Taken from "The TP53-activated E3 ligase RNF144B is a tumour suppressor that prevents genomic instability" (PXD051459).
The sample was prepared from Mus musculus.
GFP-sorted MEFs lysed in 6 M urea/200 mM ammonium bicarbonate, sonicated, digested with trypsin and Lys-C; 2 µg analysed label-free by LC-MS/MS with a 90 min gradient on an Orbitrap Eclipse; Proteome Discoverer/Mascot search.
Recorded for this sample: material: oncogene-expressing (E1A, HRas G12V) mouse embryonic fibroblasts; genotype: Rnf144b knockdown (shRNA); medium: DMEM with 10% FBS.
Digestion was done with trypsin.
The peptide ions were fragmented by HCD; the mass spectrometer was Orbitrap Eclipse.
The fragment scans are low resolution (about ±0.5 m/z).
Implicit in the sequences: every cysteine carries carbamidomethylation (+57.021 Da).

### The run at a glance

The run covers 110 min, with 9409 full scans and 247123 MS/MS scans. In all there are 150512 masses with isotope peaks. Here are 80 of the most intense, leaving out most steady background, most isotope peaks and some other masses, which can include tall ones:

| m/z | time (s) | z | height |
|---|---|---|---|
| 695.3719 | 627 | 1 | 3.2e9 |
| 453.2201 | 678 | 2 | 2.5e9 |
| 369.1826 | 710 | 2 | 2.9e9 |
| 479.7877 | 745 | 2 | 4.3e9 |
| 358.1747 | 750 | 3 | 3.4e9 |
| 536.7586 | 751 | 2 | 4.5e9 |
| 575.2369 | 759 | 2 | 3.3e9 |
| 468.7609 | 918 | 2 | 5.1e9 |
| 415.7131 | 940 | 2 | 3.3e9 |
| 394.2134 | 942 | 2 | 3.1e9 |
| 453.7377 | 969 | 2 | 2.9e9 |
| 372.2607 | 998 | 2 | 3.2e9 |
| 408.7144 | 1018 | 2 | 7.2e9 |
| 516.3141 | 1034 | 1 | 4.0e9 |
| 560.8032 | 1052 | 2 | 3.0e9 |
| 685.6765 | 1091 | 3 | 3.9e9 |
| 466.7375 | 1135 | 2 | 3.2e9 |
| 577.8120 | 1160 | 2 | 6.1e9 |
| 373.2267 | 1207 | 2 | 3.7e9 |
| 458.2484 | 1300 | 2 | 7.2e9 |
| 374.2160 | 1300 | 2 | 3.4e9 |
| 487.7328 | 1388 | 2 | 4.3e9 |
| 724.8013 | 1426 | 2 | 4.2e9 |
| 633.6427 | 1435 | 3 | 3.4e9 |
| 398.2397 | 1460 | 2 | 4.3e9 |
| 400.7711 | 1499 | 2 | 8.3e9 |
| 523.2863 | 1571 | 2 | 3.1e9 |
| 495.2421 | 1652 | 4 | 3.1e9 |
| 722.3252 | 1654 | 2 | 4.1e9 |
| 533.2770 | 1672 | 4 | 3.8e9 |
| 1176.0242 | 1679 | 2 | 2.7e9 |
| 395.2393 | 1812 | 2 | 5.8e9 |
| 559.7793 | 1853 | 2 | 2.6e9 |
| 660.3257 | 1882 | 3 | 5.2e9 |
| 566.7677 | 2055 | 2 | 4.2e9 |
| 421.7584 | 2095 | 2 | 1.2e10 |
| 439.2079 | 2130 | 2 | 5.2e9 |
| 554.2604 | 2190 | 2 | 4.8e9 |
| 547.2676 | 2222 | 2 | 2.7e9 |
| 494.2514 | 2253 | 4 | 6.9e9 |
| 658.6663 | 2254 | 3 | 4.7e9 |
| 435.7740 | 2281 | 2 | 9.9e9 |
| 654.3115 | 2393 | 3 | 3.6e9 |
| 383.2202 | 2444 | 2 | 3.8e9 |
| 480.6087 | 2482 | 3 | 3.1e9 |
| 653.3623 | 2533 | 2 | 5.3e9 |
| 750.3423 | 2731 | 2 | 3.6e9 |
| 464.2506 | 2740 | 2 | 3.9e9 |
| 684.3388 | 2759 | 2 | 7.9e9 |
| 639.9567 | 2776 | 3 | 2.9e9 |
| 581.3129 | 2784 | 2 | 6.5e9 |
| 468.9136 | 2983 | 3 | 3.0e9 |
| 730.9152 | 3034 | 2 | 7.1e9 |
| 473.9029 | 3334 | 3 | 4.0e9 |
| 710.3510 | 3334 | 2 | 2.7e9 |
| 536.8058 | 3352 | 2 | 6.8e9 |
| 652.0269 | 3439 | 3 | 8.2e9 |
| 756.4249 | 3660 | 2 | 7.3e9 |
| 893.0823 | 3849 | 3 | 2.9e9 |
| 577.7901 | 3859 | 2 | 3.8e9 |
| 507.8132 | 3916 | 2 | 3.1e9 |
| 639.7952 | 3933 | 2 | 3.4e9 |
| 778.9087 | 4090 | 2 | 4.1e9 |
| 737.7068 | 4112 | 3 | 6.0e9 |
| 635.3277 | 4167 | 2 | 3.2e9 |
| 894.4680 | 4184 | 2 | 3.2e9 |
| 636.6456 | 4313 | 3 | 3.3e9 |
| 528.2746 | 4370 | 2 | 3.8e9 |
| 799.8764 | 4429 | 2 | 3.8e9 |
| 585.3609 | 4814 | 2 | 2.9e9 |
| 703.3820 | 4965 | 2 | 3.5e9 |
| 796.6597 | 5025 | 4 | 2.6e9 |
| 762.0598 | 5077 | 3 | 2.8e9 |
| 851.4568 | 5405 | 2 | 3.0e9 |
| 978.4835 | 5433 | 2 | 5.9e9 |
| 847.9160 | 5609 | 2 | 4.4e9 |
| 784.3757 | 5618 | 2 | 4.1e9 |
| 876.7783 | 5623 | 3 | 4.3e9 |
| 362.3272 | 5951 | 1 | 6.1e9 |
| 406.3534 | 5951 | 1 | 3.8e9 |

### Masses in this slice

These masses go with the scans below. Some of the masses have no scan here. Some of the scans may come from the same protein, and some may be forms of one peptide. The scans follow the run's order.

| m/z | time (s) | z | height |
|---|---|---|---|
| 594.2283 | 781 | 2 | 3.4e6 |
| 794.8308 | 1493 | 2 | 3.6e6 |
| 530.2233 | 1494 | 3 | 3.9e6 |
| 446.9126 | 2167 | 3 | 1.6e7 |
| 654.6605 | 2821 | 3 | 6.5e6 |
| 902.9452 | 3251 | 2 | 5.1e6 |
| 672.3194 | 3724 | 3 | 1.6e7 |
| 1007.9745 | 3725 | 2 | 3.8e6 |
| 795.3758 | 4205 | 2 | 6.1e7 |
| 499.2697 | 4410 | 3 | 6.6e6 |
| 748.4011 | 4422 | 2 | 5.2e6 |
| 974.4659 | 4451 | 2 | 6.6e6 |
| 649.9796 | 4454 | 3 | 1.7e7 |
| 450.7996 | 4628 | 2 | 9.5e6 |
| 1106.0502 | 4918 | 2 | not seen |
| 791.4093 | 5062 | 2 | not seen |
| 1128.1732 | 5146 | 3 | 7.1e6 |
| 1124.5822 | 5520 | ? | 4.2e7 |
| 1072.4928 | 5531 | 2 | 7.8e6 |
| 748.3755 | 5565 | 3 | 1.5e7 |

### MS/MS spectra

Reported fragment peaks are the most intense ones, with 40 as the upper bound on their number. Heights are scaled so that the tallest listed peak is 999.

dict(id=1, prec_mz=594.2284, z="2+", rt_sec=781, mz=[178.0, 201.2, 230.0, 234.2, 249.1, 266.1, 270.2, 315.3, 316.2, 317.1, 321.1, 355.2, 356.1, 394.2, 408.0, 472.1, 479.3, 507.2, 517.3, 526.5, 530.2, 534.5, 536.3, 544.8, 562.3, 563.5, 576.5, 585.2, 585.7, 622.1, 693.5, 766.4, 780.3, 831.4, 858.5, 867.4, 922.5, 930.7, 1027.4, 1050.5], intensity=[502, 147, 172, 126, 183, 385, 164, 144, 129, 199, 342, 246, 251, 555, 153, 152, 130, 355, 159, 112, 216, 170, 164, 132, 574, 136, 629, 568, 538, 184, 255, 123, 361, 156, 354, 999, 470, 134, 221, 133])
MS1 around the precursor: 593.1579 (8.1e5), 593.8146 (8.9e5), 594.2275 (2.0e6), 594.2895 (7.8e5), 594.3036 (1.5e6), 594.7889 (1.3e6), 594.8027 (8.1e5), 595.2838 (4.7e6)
Suggested sequence: CCSSADICSK
How sure: 99%
Ions assigned: y2 at 234.2 | b2 at 321.1 | y3 at 394.2 | b3 at 408.0 | y4 at 507.2 | p-H2O^2 at 585.2 | y5 at 622.1 | y7 at 780.3 | y8 at 867.4 | y9 at 1027.4

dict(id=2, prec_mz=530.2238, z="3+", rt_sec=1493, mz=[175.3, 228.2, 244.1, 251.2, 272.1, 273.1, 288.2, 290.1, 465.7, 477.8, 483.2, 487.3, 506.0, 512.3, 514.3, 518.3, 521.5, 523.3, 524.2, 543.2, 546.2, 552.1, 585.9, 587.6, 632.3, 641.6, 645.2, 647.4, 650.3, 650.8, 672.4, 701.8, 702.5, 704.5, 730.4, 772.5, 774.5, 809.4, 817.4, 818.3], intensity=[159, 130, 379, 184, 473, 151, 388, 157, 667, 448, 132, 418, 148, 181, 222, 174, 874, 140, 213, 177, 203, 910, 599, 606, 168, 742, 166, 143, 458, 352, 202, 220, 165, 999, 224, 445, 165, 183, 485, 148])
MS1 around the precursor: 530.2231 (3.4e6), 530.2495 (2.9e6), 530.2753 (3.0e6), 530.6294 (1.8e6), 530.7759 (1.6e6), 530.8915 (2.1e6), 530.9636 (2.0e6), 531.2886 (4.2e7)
Suggested sequence: ECEDTHLGEEVDR
How sure: 99%
Ions assigned: y1 at 175.3 | b2 or y2 at 290.1 | y8^2 at 477.8 | y4 at 518.3 | y10^2 at 585.9 | b11-H2O^2 or y11-H2O^2 at 641.6 | y5 at 647.4 | y11^2 or b11^2 at 650.3 | y6 at 704.5 | y12^2 at 730.4 | b6 at 772.5 | y7 at 817.4 | y7 iso1 at 818.3

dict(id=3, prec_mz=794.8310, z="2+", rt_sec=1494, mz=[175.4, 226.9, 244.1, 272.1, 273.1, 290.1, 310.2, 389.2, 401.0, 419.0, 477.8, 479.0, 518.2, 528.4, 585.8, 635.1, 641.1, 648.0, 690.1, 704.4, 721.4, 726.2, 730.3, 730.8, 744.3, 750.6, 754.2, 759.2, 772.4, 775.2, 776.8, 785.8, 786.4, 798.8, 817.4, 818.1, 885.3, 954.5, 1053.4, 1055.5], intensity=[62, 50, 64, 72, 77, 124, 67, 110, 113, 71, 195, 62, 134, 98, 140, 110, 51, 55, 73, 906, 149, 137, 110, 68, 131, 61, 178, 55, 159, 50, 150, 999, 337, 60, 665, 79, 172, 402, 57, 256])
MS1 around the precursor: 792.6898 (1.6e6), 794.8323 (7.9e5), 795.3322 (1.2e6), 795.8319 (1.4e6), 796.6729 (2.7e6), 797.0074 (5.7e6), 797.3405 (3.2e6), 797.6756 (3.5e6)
The same neutral mass as scan 2, at another charge and at about the same time. Recurring here: scan 2's b6, y4, y6, y7, y8^2, y10^2 and y12^2.
Suggested sequence: ECEDTHLGEEVDR
How sure: 99%
Ions assigned: y2-NH3 at 273.1 | b2 or y2 at 290.1 | y3 at 389.2 | b3-H2O at 401.0 | b3 at 419.0 | y8^2 at 477.8 | y4 at 518.2 | y9^2 at 528.4 | y10^2 at 585.8 | b5 at 635.1 | y6 at 704.4 | y12-H2O^2 at 721.4 | y12^2 at 730.3 | a6 at 744.3 | b6-H2O at 754.2 | b6 at 772.4 | p-H2O^2 at 785.8 | y7 at 817.4 | b7 at 885.3 | y8 at 954.5 | b9-H2O at 1053.4 | y9 at 1055.5

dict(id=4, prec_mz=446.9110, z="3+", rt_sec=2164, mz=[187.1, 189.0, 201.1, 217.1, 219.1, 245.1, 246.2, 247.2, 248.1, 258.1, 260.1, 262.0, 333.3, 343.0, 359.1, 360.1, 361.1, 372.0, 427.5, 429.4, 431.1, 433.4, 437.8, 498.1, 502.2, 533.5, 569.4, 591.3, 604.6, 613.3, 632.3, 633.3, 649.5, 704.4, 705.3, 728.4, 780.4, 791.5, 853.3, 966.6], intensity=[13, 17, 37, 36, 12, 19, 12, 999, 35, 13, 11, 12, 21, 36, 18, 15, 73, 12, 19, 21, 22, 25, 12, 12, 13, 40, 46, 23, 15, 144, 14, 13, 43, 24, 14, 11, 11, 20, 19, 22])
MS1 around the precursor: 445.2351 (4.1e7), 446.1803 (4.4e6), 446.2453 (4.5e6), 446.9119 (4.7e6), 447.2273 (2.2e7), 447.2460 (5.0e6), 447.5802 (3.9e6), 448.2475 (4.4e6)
Suggested sequence: LSYEKQ[Deamidated]DTLLK
How sure: 45%
Ions assigned: b2 at 201.1 | b4^2 at 247.2 | b7^2 at 433.4 | y10^2 at 613.3 | b8 at 966.6

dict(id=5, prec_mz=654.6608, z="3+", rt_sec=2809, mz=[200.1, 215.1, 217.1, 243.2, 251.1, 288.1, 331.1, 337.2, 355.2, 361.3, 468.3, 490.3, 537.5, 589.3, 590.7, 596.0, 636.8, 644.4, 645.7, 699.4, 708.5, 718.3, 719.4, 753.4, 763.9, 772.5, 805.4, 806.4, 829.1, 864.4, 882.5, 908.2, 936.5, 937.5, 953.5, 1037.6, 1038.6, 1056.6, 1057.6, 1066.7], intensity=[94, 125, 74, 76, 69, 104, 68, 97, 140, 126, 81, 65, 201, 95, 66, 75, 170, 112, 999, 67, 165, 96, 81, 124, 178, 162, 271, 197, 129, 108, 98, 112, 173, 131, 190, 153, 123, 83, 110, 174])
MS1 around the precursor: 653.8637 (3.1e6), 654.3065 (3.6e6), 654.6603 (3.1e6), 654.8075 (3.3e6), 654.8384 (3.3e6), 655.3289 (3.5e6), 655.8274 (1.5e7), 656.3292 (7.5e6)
Suggested sequence: FSALQQTLPAENTDN[Deamidated]RR
How sure: 70%
Not ruled out: FSALQQTLPAEN[Deamidated]TDNRR (confidence 25%)
These differ only in where the modification sits.
Ions assigned, taking the likeliest candidate: b2-H2O at 217.1 | b3-H2O at 288.1 | y2 at 331.1 | y9^2 at 537.5 | y11^2 or y5-H2O at 644.4 | y12-H2O^2 at 699.4 | y12^2 at 708.5 | y13^2 at 772.5 | y14^2 at 829.1 | y15^2 at 864.4 | y16^2 at 908.2 | b10 at 1057.6

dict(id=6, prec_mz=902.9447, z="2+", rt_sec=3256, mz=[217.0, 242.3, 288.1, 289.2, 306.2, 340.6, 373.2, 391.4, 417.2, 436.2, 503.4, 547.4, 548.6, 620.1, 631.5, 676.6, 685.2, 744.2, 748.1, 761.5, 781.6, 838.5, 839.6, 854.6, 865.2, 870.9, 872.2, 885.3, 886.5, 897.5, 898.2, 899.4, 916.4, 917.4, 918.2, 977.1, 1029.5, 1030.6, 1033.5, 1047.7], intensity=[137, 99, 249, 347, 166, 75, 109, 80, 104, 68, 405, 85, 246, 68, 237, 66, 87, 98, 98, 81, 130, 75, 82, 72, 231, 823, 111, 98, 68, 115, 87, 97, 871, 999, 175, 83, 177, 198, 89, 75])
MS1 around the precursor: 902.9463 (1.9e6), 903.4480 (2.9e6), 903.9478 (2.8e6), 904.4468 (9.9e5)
Suggested sequence: FSALQQTLPAENTDNR
How sure: 90%
Ions assigned: b2-H2O at 217.0 | b3-H2O at 288.1 | y2 at 289.2 | b3 at 306.2 | b5 at 547.4 | y8-NH3 at 899.4 | y8 at 916.4 | y9 at 1029.5

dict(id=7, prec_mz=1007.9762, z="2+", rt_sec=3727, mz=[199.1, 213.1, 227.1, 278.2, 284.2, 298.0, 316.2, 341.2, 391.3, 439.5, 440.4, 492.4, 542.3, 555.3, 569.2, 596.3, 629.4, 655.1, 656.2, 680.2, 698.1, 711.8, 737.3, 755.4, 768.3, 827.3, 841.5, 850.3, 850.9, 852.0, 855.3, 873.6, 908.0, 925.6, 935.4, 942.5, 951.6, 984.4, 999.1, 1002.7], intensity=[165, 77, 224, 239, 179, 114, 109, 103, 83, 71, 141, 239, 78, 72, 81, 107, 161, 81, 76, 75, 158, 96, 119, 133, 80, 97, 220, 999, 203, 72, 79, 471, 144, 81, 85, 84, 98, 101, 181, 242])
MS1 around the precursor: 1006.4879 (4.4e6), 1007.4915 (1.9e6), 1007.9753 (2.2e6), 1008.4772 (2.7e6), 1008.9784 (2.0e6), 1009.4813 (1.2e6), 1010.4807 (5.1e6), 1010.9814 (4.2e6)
Suggested sequence: LSDPEGGVEEEPFHTIMK
How sure: 99%
Ions assigned: y2 at 278.2 | b3 at 316.2 | y3 at 391.3 | y4 at 492.4 | b5 at 542.3 | y5 at 629.4 | y11^2 at 680.2 | b8-H2O at 737.3 | b8 at 755.4 | y15^2 at 850.3 | y7 at 873.6 | y16^2 at 908.0 | y17^2 at 951.6 | p-H2O^2 at 999.1

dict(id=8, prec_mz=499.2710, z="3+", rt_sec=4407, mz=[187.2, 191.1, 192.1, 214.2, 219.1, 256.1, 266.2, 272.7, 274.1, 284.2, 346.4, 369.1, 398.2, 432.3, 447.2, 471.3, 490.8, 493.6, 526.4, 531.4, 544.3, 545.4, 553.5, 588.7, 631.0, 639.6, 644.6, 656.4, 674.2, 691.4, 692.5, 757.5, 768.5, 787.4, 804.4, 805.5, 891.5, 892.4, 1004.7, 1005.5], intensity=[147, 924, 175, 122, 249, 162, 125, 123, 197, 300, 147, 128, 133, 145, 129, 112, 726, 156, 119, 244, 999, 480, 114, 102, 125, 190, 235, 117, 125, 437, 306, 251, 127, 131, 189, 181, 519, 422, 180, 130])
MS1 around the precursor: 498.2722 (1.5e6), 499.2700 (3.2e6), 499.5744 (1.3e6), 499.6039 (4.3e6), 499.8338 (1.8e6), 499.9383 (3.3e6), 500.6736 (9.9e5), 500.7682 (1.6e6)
Suggested sequence: AFTATLSLFPYHK
How sure: 99%
Ions assigned: a2 at 191.1 | b2 at 219.1 | y2-H2O at 266.2 | y4^2 at 272.7 | y2 at 284.2 | y3 at 447.2 | p-H2O^3 at 493.6 | y4-H2O at 526.4 | y4 at 544.3 | y4 iso1 at 545.4 | y9^2 at 553.5 | y10^2 at 588.7 | y11^2 at 639.6 | y5 at 691.4 | b8-H2O or y6-NH3 at 787.4 | y6 at 804.4 | y7 at 891.5 | y8 at 1004.7 | y8 iso1 at 1005.5

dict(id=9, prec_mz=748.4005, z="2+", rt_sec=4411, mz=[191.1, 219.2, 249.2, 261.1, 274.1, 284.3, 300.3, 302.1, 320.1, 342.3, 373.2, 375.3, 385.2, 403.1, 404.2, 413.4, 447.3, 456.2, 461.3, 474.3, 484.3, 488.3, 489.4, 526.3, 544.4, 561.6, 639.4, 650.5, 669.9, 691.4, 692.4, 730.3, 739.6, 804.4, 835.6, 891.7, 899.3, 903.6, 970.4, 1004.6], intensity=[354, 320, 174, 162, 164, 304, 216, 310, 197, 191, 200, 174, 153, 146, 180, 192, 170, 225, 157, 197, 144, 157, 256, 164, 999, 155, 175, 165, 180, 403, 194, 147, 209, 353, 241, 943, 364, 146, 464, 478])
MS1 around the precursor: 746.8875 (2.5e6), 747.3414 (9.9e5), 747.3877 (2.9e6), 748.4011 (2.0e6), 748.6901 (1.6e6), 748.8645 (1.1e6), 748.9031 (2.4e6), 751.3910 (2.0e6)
The same neutral mass as scan 8, in a different charge state and at about the same time. Recurring here: scan 8's y2, y3, y4, y5, y6, y7, y8 and y11^2.
Suggested sequence: AFTATLSLFPYHK
How sure: 99%
Ions assigned: a2 at 191.1 | b2 at 219.2 | y2 at 284.3 | b3-H2O at 302.1 | b3 at 320.1 | b4-H2O at 373.2 | y3 at 447.3 | b5-H2O at 474.3 | y4-H2O at 526.3 | y4 at 544.4 | y11^2 at 639.4 | y5 at 691.4 | p-H2O^2 at 739.6 | y6 at 804.4 | y7 at 891.7 | y8 at 1004.6

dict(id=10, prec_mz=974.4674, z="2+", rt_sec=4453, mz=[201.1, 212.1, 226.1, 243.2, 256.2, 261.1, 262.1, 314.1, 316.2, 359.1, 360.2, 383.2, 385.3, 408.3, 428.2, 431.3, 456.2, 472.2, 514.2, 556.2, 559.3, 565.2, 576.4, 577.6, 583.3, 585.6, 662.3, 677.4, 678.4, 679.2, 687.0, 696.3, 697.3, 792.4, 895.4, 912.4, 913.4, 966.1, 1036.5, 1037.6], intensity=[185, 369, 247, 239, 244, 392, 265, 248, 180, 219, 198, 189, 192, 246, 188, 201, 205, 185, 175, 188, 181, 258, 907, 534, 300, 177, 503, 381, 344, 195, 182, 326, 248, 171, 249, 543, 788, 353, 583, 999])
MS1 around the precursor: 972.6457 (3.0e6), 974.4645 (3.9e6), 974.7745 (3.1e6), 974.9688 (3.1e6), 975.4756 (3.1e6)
Suggested sequence: PNFSHLTDPFDTPAFNK
How sure: 99%
Ions assigned: b2 at 212.1 | y2-H2O at 243.2 | y2 at 261.1 | b3 at 359.1 | y3 at 408.3 | b4-H2O at 428.2 | y5-NH3 at 559.3 | b5-H2O at 565.2 | y5 or y10^2 at 576.4 | b5 at 583.3 | y6 at 677.4 | b12^2 at 687.0 | b6 at 696.3 | y7 at 792.4 | b8-NH3 at 895.4 | b8 at 912.4 | y9 at 1036.5

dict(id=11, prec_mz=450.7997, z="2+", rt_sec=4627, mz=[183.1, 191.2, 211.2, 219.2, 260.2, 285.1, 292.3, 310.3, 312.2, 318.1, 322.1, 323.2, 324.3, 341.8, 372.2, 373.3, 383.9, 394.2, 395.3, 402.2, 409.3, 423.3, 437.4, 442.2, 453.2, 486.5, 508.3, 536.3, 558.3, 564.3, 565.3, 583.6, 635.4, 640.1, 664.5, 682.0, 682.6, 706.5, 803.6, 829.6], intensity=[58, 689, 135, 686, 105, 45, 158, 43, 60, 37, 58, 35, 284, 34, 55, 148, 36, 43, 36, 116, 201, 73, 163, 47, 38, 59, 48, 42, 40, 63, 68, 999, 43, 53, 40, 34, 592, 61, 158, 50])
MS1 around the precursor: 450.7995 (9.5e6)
Suggested sequence: AFVPLLLK
How sure: 99%
Ions assigned: a2 at 191.2 | b2 at 219.2 | y2 at 260.2 | y5^2 at 292.3 | b3 at 318.1 | y6^2 at 341.8 | y3 at 373.3 | y4 at 486.5 | y5 at 583.6 | y6-H2O at 664.5 | y6 at 682.6 | y7 at 829.6

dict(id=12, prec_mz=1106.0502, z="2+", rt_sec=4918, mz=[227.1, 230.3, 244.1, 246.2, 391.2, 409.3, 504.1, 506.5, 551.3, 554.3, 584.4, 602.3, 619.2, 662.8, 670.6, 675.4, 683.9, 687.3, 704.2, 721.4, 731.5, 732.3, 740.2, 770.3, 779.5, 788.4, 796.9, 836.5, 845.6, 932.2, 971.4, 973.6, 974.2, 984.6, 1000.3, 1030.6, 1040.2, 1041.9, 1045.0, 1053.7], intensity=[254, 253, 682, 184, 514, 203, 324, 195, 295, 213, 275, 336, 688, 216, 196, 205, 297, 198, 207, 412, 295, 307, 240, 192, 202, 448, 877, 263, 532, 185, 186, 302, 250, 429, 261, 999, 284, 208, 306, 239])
Suggested sequence: DQFLDILQAHGHDVNSFVR
How sure: 99%
Ions assigned: b2-NH3 at 227.1 | b2 at 244.1 | b3 at 391.2 | b4 at 504.1 | y10^2 at 584.4 | b5-NH3 at 602.3 | b5 at 619.2 | y12^2 at 683.9 | y6 at 721.4 | y13-H2O^2 at 731.5 | b6 at 732.3 | y14^2 at 796.9 | y7 at 836.5 | b7 at 845.6 | y8 or b8 at 973.6 | y17^2 at 984.6 | y9 at 1030.6

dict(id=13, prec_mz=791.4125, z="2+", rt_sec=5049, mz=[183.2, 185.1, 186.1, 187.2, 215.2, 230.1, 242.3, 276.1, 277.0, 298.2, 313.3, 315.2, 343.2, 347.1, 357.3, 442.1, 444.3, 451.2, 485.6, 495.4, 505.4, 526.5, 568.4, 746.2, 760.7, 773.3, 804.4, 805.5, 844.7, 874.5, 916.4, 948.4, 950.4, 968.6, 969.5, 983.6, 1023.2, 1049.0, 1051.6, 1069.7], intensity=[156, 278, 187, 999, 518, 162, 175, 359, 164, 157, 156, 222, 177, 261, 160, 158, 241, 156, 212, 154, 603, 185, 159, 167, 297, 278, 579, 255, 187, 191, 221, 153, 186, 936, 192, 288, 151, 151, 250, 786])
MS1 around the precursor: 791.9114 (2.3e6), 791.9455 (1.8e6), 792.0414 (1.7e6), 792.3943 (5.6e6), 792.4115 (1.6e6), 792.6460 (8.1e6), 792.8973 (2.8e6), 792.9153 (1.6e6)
Suggested sequence: not identified

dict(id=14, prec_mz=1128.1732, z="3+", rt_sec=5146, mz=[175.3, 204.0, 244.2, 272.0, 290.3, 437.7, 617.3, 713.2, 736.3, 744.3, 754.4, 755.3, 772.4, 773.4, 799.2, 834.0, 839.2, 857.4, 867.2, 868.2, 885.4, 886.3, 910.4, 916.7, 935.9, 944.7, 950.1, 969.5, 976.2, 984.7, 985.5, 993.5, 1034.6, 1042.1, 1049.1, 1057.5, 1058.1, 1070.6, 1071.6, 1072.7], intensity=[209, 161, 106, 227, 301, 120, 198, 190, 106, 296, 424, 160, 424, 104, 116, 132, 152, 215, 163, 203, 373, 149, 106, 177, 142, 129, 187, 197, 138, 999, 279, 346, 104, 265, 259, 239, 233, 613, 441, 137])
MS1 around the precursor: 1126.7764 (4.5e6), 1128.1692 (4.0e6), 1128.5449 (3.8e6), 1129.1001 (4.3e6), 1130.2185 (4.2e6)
Suggested sequence: ECEDTHLGEEVDRNWNEVVTQQYLFDR selected as M+1
How sure: 90%
Not ruled out: ECEDTHLGEEVDRNWN[Deamidated]EVVTQQYLFDR (confidence 5%)
The 1 Da shift has two readings: isotope or deamidation.
Ions assigned, taking the likeliest candidate: y1 at 175.3 | y2 at 290.3 | b5-H2O at 617.3 | y5 at 713.2 | a6 at 744.3 | b6-H2O at 754.4 | b6-H2O iso1 at 755.3 | b6 at 772.4 | b6 iso1 at 773.4 | b14-H2O^2 at 834.0 | a7 at 857.4 | b7 at 885.4 | b7 iso1 at 886.3 | y22^3 at 916.7 | b15^2 at 935.9 | y7 at 969.5 | y15^2 at 984.7 | y16^2 at 1042.1 | b17^2 at 1057.5 | y8 at 1070.6 | y8 iso1 at 1071.6

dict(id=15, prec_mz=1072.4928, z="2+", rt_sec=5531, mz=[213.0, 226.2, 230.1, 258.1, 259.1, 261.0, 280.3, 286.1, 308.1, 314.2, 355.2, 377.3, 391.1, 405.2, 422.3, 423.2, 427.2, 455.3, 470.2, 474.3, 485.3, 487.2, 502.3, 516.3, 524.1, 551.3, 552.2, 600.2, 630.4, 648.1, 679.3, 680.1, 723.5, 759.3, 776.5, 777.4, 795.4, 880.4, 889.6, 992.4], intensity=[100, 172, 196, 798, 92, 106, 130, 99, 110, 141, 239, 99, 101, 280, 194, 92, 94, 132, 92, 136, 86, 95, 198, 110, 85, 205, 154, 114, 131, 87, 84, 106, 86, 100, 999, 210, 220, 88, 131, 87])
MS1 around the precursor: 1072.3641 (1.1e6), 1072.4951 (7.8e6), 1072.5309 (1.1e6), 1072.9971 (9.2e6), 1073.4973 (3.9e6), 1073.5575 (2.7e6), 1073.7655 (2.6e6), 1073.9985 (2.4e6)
Suggested sequence: PCFFQDISMEIPQEFQK
How sure: 99%
Ions assigned: a2 at 230.1 | b2 at 258.1 | b3 at 405.2 | y3 at 422.3 | y4 at 551.3 | b4 at 552.2 | y5 at 679.3 | y6 at 776.5 | b6 at 795.4 | a7 at 880.4 | y7 at 889.6

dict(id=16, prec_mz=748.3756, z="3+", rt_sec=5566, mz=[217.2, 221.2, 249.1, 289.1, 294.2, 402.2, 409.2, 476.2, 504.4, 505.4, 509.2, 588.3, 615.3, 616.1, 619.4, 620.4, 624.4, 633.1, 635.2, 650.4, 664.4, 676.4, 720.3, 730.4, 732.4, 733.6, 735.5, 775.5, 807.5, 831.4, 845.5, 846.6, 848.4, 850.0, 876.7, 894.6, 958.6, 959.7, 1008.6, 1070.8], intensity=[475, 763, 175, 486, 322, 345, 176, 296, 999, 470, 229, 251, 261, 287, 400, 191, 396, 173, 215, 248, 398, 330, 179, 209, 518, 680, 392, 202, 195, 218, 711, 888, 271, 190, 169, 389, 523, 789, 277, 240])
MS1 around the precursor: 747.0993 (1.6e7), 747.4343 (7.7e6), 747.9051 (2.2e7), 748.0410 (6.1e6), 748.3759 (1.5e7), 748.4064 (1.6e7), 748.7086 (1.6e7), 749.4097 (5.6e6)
Suggested sequence: MLGGNDFLVSVTNSMTVSELK selected as M+1
How sure: 90%
Ions assigned: a2 at 217.2 | y4 at 476.2 | b6 at 588.3 | y6 at 676.4 | y7 at 807.5 | b8-NH3 at 831.4 | b8 at 848.4 | y16-H2O^2 at 876.7 | y8 at 894.6 | y9 at 1008.6

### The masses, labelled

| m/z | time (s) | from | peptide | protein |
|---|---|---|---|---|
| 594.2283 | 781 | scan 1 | CCSSADICSK | Prim1 |
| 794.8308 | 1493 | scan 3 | ECEDTHLGEEVDR | Nrdc |
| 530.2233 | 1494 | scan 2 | ECEDTHLGEEVDR | Nrdc |
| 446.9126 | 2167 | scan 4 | LSYEKQ[Deamidated]DTLLK (only a guess) | Stt3a, if the peptide is right |
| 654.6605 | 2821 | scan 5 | FSALQQTLPAENTDN[Deamidated]RR (site uncertain) | Eif4g1 |
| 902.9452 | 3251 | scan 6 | FSALQQTLPAENTDNR | Eif4g1 |
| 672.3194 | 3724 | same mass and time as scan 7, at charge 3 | LSDPEGGVEEEPFHTIMK | Ncapd2 |
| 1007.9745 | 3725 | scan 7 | LSDPEGGVEEEPFHTIMK | Ncapd2 |
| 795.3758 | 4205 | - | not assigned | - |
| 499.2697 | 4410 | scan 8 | AFTATLSLFPYHK | Nrdc |
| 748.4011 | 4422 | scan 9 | AFTATLSLFPYHK | Nrdc |
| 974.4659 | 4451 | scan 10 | PNFSHLTDPFDTPAFNK | Nrdc |
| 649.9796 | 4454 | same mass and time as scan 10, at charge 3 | PNFSHLTDPFDTPAFNK | Nrdc |
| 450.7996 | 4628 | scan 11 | AFVPLLLK | Ncapd2 |
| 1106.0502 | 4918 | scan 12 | DQFLDILQAHGHDVNSFVR | Ncapd2 |
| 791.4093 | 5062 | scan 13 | not assigned | - |
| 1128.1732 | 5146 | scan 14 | ECEDTHLGEEVDRNWNEVVTQQYLFDR selected as M+1 | Nrdc |
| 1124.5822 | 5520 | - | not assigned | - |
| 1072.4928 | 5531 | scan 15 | PCFFQDISMEIPQEFQK | Scamp3 |
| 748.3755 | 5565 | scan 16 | MLGGNDFLVSVTNSMTVSELK selected as M+1 | Isg15 |

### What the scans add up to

- Scans 2, 3, 8, 9, 10 and 14: 4 peptides of Nardilysin (Nrdc, Q8BHG1). These scans cover residues 422-438, 1037-1063 and 1146-1158 of its 1161 residues.
- Scans 5 and 6: 2 peptides of Eukaryotic translation initiation factor 4 gamma 1 (Eif4g1, Q6NZJ6). These scans cover residues 1125-1141 of its 1600 residues.
- Scans 7, 11 and 12: 3 peptides of Condensin complex subunit 1 (Ncapd2, Q8K2Z4). These scans cover residues 363-381, 1003-1010 and 1164-1181 of its 1392 residues.